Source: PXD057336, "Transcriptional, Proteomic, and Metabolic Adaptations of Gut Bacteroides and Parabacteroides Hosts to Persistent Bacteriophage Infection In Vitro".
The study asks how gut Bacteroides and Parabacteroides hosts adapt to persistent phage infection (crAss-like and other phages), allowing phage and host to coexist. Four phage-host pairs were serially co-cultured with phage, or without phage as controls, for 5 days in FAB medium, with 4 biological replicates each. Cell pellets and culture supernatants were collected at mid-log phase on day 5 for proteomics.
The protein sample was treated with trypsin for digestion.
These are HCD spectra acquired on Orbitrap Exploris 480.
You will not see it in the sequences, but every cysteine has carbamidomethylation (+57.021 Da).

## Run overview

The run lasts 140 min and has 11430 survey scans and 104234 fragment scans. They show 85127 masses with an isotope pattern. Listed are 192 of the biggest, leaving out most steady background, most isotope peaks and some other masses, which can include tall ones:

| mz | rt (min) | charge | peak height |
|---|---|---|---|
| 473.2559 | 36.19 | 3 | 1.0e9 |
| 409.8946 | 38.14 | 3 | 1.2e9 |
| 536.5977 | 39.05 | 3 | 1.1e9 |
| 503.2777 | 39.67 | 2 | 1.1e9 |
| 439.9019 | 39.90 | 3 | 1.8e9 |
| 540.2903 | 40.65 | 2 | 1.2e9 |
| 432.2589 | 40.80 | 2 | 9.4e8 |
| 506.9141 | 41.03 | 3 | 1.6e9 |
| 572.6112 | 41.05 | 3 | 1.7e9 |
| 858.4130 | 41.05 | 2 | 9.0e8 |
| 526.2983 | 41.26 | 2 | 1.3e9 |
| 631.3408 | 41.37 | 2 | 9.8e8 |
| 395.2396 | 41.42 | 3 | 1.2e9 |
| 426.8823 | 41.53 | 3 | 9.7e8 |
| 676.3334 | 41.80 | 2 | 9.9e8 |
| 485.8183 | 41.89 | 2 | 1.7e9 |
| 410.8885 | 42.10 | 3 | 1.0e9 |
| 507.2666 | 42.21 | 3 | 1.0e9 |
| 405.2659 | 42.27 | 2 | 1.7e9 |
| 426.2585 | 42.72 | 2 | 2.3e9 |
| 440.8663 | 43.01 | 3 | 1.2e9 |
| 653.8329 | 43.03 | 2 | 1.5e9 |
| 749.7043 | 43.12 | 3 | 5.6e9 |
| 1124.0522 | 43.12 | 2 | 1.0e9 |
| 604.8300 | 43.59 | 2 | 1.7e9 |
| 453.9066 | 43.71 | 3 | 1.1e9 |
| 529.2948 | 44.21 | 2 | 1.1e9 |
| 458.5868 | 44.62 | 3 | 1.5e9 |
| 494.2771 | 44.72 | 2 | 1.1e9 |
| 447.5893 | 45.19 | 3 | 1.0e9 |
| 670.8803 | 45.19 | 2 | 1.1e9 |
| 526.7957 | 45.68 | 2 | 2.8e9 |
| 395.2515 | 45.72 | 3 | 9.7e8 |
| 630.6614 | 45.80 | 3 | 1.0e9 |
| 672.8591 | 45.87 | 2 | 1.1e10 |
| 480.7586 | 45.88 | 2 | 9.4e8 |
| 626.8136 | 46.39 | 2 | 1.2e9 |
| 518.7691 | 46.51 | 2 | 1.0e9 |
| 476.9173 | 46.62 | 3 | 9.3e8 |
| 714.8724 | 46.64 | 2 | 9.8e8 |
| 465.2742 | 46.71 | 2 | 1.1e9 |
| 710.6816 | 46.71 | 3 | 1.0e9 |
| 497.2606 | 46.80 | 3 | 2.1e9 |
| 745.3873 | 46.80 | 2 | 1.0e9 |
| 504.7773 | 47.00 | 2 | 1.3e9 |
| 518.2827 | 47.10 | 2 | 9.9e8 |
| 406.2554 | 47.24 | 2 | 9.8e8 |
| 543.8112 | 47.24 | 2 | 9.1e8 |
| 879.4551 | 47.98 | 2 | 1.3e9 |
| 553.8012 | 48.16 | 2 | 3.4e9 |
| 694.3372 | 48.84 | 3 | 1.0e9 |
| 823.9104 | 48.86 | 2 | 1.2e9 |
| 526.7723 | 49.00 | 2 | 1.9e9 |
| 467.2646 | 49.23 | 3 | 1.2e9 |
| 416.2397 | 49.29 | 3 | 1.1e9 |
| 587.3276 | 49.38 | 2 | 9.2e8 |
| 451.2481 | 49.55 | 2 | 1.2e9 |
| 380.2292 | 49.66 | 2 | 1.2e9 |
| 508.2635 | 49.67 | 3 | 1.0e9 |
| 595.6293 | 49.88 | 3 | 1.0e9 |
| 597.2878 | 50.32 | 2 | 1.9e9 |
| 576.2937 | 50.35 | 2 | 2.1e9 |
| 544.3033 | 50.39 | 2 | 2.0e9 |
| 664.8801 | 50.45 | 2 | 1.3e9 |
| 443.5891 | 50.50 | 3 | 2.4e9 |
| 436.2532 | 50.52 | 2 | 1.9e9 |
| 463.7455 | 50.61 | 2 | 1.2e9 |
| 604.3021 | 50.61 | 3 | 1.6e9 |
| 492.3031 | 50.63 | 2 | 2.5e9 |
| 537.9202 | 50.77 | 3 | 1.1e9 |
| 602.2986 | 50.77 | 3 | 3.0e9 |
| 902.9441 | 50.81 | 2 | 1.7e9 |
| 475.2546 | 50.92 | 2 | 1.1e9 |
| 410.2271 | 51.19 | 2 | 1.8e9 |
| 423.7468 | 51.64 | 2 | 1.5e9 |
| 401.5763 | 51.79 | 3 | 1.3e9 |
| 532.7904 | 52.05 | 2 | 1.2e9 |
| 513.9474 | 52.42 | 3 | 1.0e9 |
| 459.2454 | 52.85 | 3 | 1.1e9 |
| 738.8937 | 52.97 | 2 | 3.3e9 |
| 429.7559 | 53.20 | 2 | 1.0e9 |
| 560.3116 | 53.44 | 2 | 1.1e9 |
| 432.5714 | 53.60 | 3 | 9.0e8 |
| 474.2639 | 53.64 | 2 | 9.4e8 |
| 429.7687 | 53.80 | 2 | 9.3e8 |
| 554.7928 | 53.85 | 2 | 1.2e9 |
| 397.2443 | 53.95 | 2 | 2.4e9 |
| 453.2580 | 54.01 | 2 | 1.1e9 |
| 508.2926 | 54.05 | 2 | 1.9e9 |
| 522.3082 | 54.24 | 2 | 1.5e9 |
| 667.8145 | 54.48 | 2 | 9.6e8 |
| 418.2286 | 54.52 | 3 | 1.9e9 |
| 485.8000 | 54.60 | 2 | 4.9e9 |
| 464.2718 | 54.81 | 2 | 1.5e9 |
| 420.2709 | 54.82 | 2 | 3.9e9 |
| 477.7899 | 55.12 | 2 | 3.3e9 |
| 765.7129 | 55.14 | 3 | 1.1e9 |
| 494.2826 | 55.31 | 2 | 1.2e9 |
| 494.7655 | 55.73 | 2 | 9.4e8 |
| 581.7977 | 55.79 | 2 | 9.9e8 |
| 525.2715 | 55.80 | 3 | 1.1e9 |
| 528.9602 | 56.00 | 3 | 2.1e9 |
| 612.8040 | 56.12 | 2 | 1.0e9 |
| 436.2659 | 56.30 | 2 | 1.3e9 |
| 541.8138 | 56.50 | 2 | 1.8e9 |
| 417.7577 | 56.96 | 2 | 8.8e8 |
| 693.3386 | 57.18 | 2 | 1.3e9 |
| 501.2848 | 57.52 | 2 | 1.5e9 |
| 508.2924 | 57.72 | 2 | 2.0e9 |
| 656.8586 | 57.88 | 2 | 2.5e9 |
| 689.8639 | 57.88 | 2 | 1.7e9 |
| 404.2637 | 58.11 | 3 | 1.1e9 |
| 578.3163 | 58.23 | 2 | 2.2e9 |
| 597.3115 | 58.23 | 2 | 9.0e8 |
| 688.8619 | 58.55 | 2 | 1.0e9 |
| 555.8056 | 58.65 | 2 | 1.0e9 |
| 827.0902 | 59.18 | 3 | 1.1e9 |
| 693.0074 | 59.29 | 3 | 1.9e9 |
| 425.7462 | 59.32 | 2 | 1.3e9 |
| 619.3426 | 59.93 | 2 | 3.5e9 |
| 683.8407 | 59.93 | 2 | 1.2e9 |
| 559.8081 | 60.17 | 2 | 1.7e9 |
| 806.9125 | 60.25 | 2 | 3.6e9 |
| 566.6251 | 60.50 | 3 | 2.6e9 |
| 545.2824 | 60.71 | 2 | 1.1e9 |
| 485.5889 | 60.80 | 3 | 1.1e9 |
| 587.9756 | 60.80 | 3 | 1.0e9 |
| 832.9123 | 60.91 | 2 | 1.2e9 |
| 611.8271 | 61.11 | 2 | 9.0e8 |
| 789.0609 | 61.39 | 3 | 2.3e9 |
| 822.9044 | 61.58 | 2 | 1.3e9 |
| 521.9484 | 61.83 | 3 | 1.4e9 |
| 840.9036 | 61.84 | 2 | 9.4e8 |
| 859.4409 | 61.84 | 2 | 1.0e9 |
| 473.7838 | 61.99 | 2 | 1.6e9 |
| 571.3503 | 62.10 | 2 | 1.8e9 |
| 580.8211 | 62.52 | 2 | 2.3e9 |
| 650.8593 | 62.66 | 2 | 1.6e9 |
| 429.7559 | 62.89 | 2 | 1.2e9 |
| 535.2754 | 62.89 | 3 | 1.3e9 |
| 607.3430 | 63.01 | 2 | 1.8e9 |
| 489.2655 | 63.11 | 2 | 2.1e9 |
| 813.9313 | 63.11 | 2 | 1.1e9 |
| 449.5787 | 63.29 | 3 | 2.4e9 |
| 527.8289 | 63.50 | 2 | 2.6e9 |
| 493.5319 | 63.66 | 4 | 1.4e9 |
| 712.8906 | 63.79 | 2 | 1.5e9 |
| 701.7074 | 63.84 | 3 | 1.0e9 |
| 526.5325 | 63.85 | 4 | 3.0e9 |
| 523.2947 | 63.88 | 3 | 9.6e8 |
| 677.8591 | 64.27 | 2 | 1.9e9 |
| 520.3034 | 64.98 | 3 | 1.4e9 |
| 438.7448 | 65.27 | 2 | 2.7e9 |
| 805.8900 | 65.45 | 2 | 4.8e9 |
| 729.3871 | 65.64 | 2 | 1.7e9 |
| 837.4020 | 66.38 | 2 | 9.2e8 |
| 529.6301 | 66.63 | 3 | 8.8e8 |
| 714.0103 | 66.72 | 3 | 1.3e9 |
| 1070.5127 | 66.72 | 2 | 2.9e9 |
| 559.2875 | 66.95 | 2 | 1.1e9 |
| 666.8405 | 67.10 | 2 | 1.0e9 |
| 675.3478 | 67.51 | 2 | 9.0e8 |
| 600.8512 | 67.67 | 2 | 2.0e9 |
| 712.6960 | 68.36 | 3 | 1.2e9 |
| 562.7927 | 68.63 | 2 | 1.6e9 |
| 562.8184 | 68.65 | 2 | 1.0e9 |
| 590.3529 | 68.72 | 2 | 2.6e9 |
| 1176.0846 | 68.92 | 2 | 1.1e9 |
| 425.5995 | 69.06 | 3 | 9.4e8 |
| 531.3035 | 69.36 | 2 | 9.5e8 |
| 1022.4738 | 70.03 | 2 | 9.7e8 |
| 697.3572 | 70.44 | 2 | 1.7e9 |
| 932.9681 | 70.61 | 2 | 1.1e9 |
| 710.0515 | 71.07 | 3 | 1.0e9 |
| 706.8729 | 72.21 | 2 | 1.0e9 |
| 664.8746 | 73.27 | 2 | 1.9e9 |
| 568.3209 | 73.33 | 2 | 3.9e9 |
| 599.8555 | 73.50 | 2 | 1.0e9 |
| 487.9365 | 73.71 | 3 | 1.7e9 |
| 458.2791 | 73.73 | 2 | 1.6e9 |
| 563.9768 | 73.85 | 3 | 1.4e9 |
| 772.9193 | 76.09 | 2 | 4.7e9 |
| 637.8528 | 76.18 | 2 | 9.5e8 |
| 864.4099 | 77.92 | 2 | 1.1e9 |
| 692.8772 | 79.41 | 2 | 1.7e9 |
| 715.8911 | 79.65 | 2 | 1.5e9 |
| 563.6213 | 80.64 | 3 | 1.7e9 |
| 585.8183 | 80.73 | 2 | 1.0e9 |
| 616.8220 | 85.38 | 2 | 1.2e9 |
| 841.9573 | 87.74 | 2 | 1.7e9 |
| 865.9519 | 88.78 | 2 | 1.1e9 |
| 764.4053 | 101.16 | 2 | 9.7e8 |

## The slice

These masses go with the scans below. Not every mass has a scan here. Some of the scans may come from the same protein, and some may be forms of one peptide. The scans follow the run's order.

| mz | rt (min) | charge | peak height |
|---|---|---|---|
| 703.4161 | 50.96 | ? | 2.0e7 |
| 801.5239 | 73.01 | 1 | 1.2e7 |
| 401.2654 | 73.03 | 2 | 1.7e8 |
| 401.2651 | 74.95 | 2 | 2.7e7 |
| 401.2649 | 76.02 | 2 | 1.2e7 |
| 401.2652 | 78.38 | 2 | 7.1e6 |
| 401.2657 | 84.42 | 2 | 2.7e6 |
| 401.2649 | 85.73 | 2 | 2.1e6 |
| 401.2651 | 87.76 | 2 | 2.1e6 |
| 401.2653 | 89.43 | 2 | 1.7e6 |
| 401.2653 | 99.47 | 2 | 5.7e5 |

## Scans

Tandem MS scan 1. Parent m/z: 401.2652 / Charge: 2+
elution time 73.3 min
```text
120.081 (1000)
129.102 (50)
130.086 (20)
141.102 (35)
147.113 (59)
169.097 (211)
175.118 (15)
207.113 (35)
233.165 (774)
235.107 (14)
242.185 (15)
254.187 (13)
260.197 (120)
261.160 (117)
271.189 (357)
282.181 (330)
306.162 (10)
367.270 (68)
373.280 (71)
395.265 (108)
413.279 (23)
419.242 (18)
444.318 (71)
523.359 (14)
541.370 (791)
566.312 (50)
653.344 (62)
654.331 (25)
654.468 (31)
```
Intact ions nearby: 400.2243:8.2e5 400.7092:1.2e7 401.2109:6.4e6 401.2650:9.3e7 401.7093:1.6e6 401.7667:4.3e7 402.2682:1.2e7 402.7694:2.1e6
Fragment ions: 120.081: F immonium, 129.102: y1-H2O, 130.086: y1-NH3, 141.102: internal-PA-CO, 147.113: y1, 169.097: internal-PA, 233.165: a2, 242.185: y2-H2O, 260.197: y2, 261.160: b2, 271.189: y5++, 282.181: internal-LPA, 373.280: y3, 395.265: internal-LPAI, 444.318: y4, 541.370: y5
Proposed sequence: FLPAILK [strong]

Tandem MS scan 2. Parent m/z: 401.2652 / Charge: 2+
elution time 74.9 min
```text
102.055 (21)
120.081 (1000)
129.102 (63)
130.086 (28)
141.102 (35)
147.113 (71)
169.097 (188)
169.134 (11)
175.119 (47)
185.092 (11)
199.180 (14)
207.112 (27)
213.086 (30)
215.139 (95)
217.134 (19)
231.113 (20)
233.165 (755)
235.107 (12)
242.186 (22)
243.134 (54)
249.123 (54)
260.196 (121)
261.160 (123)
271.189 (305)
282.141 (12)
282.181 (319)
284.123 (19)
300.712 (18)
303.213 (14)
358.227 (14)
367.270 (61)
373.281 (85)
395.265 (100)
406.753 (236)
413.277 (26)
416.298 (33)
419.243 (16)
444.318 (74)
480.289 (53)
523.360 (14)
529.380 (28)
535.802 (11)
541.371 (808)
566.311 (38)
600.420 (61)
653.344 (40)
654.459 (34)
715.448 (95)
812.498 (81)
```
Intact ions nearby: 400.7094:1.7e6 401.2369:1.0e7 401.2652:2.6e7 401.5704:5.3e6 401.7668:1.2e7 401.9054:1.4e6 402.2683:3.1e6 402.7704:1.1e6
Same precursor as scan 1, but 2 min later. The peaks in common include that scan's b2, y1, y2, y3, y4, y5 and y5++.
Fragment ions: 120.081: F immonium, 129.102: y1-H2O, 130.086: y1-NH3, 141.102: internal-PA-CO, 147.113: y1, 169.097: internal-PA, 233.165: a2, 242.186: y2-H2O, 260.196: y2, 261.160: b2, 271.189: y5++, 282.181: internal-LPA, 373.281: y3, 395.265: internal-LPAI, 444.318: y4, 541.371: y5, 654.459: y6
Proposed sequence: FLPAILK [strong]

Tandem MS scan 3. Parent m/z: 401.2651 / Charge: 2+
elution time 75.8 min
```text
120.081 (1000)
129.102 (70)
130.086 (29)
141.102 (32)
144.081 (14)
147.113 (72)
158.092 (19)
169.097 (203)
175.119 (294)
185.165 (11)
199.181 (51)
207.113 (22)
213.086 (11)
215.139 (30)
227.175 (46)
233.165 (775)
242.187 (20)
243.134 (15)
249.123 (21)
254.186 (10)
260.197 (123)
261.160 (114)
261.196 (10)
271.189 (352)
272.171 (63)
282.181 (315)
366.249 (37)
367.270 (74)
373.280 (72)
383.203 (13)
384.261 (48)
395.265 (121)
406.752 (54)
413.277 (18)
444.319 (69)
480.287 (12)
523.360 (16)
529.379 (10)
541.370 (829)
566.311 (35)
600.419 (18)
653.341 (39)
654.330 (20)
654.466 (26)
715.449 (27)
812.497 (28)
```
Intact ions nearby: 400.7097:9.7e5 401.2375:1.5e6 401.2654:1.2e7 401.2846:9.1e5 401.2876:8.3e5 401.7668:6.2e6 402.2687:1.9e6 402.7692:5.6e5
The same precursor as scan 1, but 3 min later. Shared peaks include scan 1's b2, y1, y2, y3, y4, y5 and y5++.
Fragment ions: 120.081: F immonium, 129.102: y1-H2O, 130.086: y1-NH3, 141.102: internal-PA-CO, 147.113: y1, 169.097: internal-PA, 199.181: internal-IL-CO, 227.175: internal-IL, 233.165: a2, 242.187: y2-H2O, 260.197: y2, 261.160: b2, 271.189: y5++, 282.181: internal-LPA, 373.280: y3, 395.265: internal-LPAI, 444.319: y4, 541.370: y5
Proposed sequence: FLPAILK [strong]

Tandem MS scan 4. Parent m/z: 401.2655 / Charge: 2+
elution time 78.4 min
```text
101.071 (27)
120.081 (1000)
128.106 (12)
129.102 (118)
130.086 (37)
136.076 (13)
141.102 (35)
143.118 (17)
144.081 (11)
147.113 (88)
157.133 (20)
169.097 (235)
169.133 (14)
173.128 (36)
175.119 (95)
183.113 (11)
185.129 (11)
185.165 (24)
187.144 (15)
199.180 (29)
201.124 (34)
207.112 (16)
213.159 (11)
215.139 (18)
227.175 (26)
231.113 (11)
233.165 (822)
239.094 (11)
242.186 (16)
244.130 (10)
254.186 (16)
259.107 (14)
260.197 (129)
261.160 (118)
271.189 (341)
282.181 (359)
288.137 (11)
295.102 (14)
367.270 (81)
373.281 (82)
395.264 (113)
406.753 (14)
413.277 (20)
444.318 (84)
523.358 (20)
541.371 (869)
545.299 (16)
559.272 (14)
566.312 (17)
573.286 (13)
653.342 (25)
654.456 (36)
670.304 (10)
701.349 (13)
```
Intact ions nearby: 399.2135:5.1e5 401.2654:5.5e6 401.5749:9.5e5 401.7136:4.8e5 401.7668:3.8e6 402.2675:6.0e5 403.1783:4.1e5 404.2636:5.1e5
Same precursor as scan 1, but 5 min later. The peaks in common include scan 1's b2, y1, y2, y3, y4, y5 and y5++.
Fragment ions: 120.081: F immonium, 129.102: y1-H2O, 130.086: y1-NH3, 141.102: internal-PA-CO, 147.113: y1, 157.133: internal-AI-CO, 169.097: internal-PA, 185.129: internal-AI, 199.180: internal-IL-CO, 227.175: internal-IL, 233.165: a2, 242.186: y2-H2O, 260.197: y2, 261.160: b2, 271.189: y5++, 282.181: internal-LPA, 373.281: y3, 395.264: internal-LPAI, 444.318: y4, 541.371: y5, 654.456: y6
Proposed sequence: FLPAILK [strong]

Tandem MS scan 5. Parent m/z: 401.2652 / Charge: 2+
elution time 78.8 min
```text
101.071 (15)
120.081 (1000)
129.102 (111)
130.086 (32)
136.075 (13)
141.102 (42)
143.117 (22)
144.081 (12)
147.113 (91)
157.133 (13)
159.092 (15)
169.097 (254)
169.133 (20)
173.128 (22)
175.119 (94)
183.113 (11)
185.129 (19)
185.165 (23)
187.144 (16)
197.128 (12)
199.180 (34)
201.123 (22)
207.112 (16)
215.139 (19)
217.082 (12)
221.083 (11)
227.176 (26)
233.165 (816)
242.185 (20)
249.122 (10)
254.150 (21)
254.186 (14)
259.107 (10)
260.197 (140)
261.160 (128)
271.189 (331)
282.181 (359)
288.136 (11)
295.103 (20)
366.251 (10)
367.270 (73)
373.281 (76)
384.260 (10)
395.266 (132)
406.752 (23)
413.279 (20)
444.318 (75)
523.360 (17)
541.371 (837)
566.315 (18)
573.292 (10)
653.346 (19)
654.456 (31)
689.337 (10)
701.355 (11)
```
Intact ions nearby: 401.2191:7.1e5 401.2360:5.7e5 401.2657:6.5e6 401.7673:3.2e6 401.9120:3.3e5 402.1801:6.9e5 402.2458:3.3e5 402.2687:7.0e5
The same precursor as scan 1, but 6 min later. Shared peaks include that scan's b2, y1, y2, y3, y4, y5 and y5++.
Fragment ions: 120.081: F immonium, 129.102: y1-H2O, 130.086: y1-NH3, 141.102: internal-PA-CO, 147.113: y1, 157.133: internal-AI-CO, 169.097: internal-PA, 185.129: internal-AI, 199.180: internal-IL-CO, 227.176: internal-IL, 233.165: a2, 242.185: y2-H2O, 260.197: y2, 261.160: b2, 271.189: y5++, 282.181: internal-LPA, 373.281: y3, 395.266: internal-LPAI, 444.318: y4, 541.371: y5, 654.456: y6
Proposed sequence: FLPAILK [strong]

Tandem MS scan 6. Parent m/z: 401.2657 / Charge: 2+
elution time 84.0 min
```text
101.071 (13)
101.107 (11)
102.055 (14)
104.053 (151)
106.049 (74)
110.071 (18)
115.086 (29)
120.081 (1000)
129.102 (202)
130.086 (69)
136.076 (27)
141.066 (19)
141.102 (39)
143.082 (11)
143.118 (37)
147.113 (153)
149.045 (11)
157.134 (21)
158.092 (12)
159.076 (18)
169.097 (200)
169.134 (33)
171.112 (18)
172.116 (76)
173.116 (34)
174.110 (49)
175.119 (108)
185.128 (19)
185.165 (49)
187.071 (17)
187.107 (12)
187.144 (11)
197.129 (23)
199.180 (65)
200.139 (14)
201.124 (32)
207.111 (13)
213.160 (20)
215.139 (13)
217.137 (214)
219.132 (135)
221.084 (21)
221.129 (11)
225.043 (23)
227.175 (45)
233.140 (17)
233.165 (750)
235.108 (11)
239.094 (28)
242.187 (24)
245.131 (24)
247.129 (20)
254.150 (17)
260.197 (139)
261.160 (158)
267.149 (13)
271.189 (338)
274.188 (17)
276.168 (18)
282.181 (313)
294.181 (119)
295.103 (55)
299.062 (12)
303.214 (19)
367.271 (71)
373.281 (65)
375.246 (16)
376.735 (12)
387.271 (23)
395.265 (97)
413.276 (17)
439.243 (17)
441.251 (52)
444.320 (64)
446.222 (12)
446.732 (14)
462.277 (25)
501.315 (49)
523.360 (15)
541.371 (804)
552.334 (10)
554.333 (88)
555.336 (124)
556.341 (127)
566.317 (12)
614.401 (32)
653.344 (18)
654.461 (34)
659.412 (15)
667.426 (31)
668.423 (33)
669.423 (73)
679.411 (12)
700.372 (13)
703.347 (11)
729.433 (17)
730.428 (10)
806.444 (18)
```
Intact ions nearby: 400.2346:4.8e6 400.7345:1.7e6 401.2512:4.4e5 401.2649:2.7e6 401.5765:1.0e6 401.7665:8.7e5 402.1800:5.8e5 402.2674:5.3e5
Same precursor as scan 4, but 6 min later. Recurring here: scan 4's b2, y1, y2, y3, y4, y5, y5++ and y6.
Fragment ions: 101.107: K immonium, 120.081: F immonium, 129.102: y1-H2O, 130.086: y1-NH3, 141.102: internal-PA-CO, 147.113: y1, 157.134: internal-AI-CO, 169.097: internal-PA, 185.128: internal-AI, 199.180: internal-IL-CO, 227.175: internal-IL, 233.165: a2, 242.187: y2-H2O, 260.197: y2, 261.160: b2, 271.189: y5++, 282.181: internal-LPA, 373.281: y3, 395.265: internal-LPAI, 444.320: y4, 541.371: y5, 654.461: y6
Proposed sequence: FLPAILK [strong]

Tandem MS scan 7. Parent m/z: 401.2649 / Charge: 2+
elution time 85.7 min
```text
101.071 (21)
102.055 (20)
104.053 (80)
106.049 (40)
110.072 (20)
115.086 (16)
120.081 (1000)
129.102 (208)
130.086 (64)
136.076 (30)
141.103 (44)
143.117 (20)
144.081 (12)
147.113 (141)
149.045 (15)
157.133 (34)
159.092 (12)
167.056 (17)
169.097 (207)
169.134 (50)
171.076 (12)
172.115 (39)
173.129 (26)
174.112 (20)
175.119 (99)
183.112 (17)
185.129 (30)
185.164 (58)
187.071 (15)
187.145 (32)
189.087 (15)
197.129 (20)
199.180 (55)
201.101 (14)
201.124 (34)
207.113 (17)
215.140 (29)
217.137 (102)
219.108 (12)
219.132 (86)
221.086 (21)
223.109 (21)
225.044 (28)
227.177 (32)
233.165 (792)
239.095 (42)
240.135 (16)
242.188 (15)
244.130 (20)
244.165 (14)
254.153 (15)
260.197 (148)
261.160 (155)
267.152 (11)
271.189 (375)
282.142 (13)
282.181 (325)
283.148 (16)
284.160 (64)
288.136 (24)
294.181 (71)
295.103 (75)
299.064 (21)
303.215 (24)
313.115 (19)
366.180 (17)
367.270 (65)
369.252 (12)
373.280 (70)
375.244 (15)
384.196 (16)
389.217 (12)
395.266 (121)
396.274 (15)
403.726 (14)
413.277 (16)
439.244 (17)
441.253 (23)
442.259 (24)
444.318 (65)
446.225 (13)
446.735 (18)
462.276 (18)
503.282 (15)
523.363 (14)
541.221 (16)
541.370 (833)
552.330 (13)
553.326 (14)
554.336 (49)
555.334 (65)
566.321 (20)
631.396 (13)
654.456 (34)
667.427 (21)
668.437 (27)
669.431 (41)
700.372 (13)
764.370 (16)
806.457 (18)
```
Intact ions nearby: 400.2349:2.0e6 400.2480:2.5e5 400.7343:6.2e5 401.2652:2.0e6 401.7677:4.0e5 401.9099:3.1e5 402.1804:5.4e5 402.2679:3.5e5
Same precursor as scan 3, but 10 min later. Shared peaks include scan 3's b2, y1, y2, y3, y4, y5 and y5++.
Fragment ions: 120.081: F immonium, 129.102: y1-H2O, 130.086: y1-NH3, 141.103: internal-PA-CO, 147.113: y1, 157.133: internal-AI-CO, 169.097: internal-PA, 185.129: internal-AI, 199.180: internal-IL-CO, 227.177: internal-IL, 233.165: a2, 242.188: y2-H2O, 260.197: y2, 261.160: b2, 271.189: y5++, 282.181: internal-LPA, 373.280: y3, 395.266: internal-LPAI, 444.318: y4, 541.370: y5, 654.456: y6
Proposed sequence: FLPAILK [strong]

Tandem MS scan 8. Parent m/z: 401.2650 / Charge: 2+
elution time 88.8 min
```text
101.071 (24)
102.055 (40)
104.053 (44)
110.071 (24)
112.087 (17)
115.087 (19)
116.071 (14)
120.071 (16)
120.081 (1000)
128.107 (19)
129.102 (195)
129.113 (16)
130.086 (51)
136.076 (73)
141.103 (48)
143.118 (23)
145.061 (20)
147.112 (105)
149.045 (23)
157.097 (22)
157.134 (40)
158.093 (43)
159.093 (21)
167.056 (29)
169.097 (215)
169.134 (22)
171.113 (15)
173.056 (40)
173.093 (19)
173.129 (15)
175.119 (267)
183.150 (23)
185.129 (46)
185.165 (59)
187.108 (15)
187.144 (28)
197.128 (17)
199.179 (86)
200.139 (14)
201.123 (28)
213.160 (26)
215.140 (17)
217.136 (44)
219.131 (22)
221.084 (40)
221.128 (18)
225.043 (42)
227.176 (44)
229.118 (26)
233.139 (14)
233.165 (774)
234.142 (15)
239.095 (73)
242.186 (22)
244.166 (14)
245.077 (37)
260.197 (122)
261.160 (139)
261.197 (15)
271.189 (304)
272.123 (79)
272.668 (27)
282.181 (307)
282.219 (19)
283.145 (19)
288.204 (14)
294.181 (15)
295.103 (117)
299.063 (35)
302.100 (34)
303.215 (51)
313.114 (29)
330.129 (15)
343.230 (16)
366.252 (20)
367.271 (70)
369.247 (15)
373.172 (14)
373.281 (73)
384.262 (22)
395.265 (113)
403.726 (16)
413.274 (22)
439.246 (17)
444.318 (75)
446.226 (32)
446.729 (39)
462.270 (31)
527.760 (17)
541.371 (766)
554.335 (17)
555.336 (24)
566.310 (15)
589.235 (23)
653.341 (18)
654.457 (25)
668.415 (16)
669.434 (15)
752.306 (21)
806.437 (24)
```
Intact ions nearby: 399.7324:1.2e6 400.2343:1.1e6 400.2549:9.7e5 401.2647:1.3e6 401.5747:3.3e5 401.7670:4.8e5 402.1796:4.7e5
Same precursor as scan 7, but 3 min later. Recurring here: that scan's b2, y1, y2, y3, y4, y5, y5++ and y6.
Fragment ions: 120.081: F immonium, 129.102: y1-H2O, 130.086: y1-NH3, 141.103: internal-PA-CO, 147.112: y1, 157.134: internal-AI-CO, 169.097: internal-PA, 185.129: internal-AI, 199.179: internal-IL-CO, 227.176: internal-IL, 233.165: a2, 242.186: y2-H2O, 260.197: y2, 261.160: b2, 271.189: y5++, 282.181: internal-LPA, 373.281: y3, 395.265: internal-LPAI, 444.318: y4, 541.371: y5, 654.457: y6
Proposed sequence: FLPAILK [strong]

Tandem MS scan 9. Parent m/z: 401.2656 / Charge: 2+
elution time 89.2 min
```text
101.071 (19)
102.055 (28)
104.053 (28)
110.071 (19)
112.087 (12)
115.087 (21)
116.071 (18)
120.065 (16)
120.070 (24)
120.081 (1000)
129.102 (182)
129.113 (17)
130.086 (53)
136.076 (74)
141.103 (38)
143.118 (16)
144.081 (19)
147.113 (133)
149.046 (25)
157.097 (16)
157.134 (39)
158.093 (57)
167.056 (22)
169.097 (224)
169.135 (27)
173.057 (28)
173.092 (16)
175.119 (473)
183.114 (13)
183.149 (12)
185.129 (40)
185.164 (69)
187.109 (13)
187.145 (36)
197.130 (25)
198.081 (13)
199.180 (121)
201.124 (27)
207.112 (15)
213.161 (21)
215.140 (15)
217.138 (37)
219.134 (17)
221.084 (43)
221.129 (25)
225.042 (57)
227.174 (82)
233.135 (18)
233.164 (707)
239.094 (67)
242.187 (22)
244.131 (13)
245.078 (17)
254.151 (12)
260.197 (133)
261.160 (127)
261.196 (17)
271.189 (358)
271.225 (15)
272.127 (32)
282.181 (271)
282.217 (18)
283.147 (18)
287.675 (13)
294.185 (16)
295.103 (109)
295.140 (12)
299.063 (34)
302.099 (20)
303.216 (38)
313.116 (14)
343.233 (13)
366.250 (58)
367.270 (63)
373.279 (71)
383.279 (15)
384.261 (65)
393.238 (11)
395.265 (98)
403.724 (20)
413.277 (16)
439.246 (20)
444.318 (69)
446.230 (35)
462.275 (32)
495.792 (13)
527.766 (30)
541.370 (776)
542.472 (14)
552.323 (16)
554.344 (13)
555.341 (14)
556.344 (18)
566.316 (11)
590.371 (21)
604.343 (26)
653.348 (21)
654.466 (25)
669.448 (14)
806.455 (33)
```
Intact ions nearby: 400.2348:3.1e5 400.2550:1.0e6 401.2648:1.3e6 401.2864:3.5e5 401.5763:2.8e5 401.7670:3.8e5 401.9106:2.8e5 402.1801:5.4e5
Same precursor as scan 6, but 5 min later. Recurring here: scan 6's b2, y1, y2, y3, y4, y5 and y5++.
Fragment ions: 120.081: F immonium, 129.102: y1-H2O, 130.086: y1-NH3, 141.103: internal-PA-CO, 147.113: y1, 157.134: internal-AI-CO, 169.097: internal-PA, 185.129: internal-AI, 199.180: internal-IL-CO, 227.174: internal-IL, 233.164: a2, 242.187: y2-H2O, 260.197: y2, 261.160: b2, 271.189: y5++, 282.181: internal-LPA, 373.279: y3, 395.265: internal-LPAI, 444.318: y4, 541.370: y5
Proposed sequence: FLPAILK [strong]

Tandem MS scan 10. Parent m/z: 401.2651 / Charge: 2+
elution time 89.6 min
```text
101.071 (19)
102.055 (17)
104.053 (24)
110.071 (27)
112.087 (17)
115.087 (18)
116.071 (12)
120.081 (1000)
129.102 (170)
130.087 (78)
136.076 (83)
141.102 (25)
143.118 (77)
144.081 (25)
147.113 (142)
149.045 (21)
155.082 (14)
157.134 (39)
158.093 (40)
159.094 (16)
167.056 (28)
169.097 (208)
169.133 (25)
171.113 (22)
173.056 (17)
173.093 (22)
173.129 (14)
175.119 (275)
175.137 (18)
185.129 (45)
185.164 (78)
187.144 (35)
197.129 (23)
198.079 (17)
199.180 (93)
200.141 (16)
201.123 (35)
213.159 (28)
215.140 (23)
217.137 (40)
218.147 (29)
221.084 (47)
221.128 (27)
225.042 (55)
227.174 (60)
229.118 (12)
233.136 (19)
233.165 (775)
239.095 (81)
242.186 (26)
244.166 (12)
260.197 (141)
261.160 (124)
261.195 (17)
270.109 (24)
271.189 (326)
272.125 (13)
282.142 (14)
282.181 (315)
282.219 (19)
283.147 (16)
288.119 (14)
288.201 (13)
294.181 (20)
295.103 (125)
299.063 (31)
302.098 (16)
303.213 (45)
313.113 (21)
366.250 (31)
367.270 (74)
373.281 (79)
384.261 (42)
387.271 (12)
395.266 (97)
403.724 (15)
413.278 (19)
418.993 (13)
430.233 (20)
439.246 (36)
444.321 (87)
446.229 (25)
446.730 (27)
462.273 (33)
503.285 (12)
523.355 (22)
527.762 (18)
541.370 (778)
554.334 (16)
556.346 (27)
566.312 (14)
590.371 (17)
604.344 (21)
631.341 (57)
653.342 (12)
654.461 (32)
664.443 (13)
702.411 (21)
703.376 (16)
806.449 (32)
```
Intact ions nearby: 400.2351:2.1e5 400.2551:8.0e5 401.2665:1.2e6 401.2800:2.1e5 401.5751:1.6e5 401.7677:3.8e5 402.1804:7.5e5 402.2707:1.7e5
Same precursor as scan 3, but 14 min later. The peaks in common include scan 3's b2, y1, y2, y3, y4, y5 and y5++.
Fragment ions: 120.081: F immonium, 129.102: y1-H2O, 130.087: y1-NH3, 141.102: internal-PA-CO, 147.113: y1, 157.134: internal-AI-CO, 169.097: internal-PA, 185.129: internal-AI, 199.180: internal-IL-CO, 227.174: internal-IL, 233.165: a2, 242.186: y2-H2O, 260.197: y2, 261.160: b2, 271.189: y5++, 282.181: internal-LPA, 373.281: y3, 395.266: internal-LPAI, 444.321: y4, 541.370: y5, 654.461: y6
Proposed sequence: FLPAILK [strong]

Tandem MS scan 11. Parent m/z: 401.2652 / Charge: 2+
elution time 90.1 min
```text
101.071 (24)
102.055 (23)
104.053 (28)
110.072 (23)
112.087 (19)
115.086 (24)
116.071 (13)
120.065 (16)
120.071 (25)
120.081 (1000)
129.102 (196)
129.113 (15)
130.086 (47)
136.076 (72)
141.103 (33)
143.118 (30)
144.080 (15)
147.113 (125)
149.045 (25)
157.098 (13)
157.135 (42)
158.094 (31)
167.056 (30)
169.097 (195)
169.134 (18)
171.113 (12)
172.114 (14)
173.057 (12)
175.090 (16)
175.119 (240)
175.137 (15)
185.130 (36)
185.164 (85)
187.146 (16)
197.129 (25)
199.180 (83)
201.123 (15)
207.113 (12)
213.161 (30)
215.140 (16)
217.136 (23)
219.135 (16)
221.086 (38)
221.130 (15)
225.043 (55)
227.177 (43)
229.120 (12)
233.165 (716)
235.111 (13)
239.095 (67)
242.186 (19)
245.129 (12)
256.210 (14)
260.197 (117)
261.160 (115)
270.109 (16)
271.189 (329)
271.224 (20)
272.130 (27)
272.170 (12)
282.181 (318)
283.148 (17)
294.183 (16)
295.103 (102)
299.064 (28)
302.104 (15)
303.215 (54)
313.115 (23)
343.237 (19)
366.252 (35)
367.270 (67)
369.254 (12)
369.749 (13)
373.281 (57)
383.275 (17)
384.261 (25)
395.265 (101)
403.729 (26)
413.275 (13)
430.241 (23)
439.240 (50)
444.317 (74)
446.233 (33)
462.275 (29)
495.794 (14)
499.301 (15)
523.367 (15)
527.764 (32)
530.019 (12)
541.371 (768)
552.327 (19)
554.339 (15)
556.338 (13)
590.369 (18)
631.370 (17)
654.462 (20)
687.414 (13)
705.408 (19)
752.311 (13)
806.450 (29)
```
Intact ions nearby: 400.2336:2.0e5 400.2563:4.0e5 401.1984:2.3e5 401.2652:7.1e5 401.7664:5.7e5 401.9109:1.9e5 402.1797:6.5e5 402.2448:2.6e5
The same precursor as scan 1, but 17 min later. Shared peaks include scan 1's b2, y1, y2, y3, y4, y5 and y5++.
Fragment ions: 120.081: F immonium, 129.102: y1-H2O, 130.086: y1-NH3, 141.103: internal-PA-CO, 147.113: y1, 157.135: internal-AI-CO, 169.097: internal-PA, 185.130: internal-AI, 199.180: internal-IL-CO, 227.177: internal-IL, 233.165: a2, 242.186: y2-H2O, 260.197: y2, 261.160: b2, 271.189: y5++, 282.181: internal-LPA, 373.281: y3, 395.265: internal-LPAI, 444.317: y4, 541.371: y5
Proposed sequence: FLPAILK [strong]

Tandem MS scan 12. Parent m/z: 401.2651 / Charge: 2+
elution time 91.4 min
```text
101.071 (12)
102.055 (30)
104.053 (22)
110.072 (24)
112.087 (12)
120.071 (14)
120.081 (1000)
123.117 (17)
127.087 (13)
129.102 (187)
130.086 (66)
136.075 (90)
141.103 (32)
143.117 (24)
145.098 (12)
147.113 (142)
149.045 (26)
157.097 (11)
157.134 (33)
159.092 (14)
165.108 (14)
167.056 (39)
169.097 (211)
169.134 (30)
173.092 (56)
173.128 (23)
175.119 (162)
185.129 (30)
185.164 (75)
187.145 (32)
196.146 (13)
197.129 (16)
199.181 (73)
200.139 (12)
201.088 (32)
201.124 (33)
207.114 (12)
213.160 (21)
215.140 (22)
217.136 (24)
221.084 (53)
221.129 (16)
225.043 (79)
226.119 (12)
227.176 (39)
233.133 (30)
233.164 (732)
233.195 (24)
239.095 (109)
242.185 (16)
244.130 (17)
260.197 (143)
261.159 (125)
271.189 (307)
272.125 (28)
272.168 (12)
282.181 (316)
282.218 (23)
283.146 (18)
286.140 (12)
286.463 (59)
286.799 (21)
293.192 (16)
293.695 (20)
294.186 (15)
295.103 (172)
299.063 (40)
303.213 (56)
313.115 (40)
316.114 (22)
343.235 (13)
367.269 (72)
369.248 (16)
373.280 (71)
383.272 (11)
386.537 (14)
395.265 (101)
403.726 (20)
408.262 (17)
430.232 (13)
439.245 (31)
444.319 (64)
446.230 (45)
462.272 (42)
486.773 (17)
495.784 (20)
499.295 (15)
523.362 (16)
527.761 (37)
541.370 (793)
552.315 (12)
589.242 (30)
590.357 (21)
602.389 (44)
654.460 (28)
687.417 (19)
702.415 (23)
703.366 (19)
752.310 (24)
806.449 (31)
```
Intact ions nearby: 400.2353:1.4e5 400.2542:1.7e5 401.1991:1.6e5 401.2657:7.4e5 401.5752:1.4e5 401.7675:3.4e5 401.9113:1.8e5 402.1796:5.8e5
The same precursor as scan 3, but 16 min later. Recurring here: that scan's b2, y1, y2, y3, y4, y5 and y5++.
Fragment ions: 120.081: F immonium, 129.102: y1-H2O, 130.086: y1-NH3, 141.103: internal-PA-CO, 147.113: y1, 157.134: internal-AI-CO, 169.097: internal-PA, 185.129: internal-AI, 199.181: internal-IL-CO, 227.176: internal-IL, 233.164: a2, 242.185: y2-H2O, 260.197: y2, 261.159: b2, 271.189: y5++, 282.181: internal-LPA, 373.280: y3, 395.265: internal-LPAI, 444.319: y4, 541.370: y5, 654.460: y6
Proposed sequence: FLPAILK [strong]

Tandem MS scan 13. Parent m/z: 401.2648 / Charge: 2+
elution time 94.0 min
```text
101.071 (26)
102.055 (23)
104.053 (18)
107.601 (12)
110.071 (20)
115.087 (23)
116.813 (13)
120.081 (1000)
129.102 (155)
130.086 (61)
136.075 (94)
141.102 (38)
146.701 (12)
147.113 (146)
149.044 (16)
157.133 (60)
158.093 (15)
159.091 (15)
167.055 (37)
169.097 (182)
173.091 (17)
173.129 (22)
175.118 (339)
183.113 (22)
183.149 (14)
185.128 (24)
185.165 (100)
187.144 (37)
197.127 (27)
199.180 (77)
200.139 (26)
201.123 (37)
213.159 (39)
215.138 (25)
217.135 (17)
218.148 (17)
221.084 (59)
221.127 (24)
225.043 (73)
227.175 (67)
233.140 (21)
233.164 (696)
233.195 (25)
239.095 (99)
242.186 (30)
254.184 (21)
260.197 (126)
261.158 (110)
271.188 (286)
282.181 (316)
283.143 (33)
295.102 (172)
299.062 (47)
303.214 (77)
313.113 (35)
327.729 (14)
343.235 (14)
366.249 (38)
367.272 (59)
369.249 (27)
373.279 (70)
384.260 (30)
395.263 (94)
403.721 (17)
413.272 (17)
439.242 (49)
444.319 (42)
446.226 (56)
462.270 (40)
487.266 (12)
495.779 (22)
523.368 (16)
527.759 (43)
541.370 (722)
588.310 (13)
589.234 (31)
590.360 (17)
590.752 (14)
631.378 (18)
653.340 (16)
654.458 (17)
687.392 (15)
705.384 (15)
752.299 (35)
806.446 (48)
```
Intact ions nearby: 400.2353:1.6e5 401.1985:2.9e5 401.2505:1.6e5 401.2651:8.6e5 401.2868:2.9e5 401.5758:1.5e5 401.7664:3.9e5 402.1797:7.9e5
The same precursor as scan 7, but 8 min later. Recurring here: scan 7's b2, y1, y2, y3, y4, y5, y5++ and y6.
Fragment ions: 120.081: F immonium, 129.102: y1-H2O, 130.086: y1-NH3, 141.102: internal-PA-CO, 147.113: y1, 157.133: internal-AI-CO, 169.097: internal-PA, 185.128: internal-AI, 199.180: internal-IL-CO, 227.175: internal-IL, 233.164: a2, 242.186: y2-H2O, 260.197: y2, 261.158: b2, 271.188: y5++, 282.181: internal-LPA, 327.729: y6++, 373.279: y3, 395.263: internal-LPAI, 444.319: y4, 541.370: y5, 654.458: y6
Proposed sequence: FLPAILK [strong]

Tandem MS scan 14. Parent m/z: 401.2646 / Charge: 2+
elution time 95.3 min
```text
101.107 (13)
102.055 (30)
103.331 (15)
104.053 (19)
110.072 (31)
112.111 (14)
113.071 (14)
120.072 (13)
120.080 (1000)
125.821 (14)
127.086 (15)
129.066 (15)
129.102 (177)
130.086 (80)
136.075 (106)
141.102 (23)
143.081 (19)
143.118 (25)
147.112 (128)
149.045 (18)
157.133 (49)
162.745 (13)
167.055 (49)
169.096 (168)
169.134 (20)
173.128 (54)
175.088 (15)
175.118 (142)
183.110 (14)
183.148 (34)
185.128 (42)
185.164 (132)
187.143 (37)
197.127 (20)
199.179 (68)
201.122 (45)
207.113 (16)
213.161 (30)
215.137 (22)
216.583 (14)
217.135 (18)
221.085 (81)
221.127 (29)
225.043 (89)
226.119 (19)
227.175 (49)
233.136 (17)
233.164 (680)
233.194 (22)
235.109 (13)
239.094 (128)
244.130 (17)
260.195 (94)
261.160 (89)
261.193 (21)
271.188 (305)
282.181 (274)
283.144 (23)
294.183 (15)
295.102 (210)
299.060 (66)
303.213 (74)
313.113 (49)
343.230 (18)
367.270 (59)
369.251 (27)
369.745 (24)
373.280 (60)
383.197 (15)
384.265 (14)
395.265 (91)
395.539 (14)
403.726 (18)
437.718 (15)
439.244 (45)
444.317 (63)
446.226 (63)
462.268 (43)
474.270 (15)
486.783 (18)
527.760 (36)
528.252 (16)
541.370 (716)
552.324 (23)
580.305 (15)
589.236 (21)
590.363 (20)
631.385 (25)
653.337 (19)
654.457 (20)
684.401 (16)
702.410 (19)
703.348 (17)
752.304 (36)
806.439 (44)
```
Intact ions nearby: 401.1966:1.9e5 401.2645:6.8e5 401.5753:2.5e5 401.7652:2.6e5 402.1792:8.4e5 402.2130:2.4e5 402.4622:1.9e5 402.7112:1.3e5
The same precursor as scan 13. Recurring here: that scan's b2, y1, y2, y3, y4, y5, y5++ and y6.
Fragment ions: 101.107: K immonium, 120.080: F immonium, 129.102: y1-H2O, 130.086: y1-NH3, 141.102: internal-PA-CO, 147.112: y1, 157.133: internal-AI-CO, 169.096: internal-PA, 185.128: internal-AI, 199.179: internal-IL-CO, 227.175: internal-IL, 233.164: a2, 260.195: y2, 261.160: b2, 271.188: y5++, 282.181: internal-LPA, 373.280: y3, 395.265: internal-LPAI, 444.317: y4, 541.370: y5, 654.457: y6
Proposed sequence: FLPAILK [strong]

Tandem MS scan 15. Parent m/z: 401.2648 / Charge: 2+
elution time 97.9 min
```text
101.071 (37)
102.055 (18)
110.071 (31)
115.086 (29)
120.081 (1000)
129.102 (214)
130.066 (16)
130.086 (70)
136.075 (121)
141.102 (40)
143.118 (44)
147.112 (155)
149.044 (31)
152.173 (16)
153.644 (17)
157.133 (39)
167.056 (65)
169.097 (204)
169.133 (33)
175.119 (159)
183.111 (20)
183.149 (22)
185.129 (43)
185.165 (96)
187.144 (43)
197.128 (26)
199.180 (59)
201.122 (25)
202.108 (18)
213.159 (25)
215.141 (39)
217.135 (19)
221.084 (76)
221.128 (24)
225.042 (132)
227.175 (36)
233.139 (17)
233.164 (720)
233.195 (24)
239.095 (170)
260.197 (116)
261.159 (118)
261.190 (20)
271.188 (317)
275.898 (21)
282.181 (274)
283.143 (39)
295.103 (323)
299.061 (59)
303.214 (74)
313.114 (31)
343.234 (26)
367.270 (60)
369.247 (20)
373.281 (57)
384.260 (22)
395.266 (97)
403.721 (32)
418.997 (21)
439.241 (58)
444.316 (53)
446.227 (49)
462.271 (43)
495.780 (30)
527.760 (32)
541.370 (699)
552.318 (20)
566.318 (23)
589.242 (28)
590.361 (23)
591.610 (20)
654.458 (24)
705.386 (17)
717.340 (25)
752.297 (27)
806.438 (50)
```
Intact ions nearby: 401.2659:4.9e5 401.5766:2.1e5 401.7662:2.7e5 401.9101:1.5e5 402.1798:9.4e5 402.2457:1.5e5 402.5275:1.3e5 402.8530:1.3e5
The same precursor as scan 13, but 4 min later. Shared peaks include scan 13's b2, y1, y2, y3, y4, y5, y5++ and y6.
Fragment ions: 120.081: F immonium, 129.102: y1-H2O, 130.086: y1-NH3, 141.102: internal-PA-CO, 147.112: y1, 157.133: internal-AI-CO, 169.097: internal-PA, 185.129: internal-AI, 199.180: internal-IL-CO, 227.175: internal-IL, 233.164: a2, 260.197: y2, 261.159: b2, 271.188: y5++, 282.181: internal-LPA, 373.281: y3, 395.266: internal-LPAI, 444.316: y4, 541.370: y5, 654.458: y6
Proposed sequence: FLPAILK [strong]

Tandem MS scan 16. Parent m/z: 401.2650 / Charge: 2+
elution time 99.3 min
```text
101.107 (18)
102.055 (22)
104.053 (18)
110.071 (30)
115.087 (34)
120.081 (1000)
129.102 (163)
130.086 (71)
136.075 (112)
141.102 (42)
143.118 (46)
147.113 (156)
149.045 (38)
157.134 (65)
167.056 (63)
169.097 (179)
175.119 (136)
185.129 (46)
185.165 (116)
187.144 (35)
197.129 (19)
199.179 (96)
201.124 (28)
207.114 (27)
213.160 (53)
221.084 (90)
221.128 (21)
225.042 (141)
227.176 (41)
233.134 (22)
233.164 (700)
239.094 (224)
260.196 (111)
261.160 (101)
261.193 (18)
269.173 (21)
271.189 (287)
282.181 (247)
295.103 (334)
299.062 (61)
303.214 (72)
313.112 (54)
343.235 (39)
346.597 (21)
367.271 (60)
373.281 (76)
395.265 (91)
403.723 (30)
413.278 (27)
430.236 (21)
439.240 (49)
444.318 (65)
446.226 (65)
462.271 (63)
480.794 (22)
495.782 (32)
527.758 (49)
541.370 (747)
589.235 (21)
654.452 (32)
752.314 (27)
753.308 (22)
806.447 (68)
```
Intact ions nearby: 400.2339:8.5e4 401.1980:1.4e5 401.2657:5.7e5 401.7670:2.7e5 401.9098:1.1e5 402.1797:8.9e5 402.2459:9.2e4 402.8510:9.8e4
Same precursor as scan 8, but 10 min later. Recurring here: scan 8's b2, y1, y2, y3, y4, y5, y5++ and y6.
Fragment ions: 101.107: K immonium, 120.081: F immonium, 129.102: y1-H2O, 130.086: y1-NH3, 141.102: internal-PA-CO, 147.113: y1, 157.134: internal-AI-CO, 169.097: internal-PA, 185.129: internal-AI, 199.179: internal-IL-CO, 227.176: internal-IL, 233.164: a2, 260.196: y2, 261.160: b2, 271.189: y5++, 282.181: internal-LPA, 373.281: y3, 395.265: internal-LPAI, 444.318: y4, 541.370: y5, 654.452: y6
Proposed sequence: FLPAILK [strong]

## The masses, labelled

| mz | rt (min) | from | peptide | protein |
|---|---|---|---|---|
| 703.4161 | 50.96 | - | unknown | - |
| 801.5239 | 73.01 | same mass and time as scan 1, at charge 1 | FLPAILK | Elongation factor G (A0A3E4KYX4) |
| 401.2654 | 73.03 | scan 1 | FLPAILK | Elongation factor G (A0A3E4KYX4) |
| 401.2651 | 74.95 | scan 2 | FLPAILK | Elongation factor G (A0A3E4KYX4) |
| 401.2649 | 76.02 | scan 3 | FLPAILK | Elongation factor G (A0A3E4KYX4) |
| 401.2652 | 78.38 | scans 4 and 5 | FLPAILK | Elongation factor G (A0A3E4KYX4) |
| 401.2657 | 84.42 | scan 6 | FLPAILK | Elongation factor G (A0A3E4KYX4) |
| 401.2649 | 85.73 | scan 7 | FLPAILK | Elongation factor G (A0A3E4KYX4) |
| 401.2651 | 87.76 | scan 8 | FLPAILK | Elongation factor G (A0A3E4KYX4) |
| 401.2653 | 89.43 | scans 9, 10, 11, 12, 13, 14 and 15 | FLPAILK | Elongation factor G (A0A3E4KYX4) |
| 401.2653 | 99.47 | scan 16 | FLPAILK | Elongation factor G (A0A3E4KYX4) |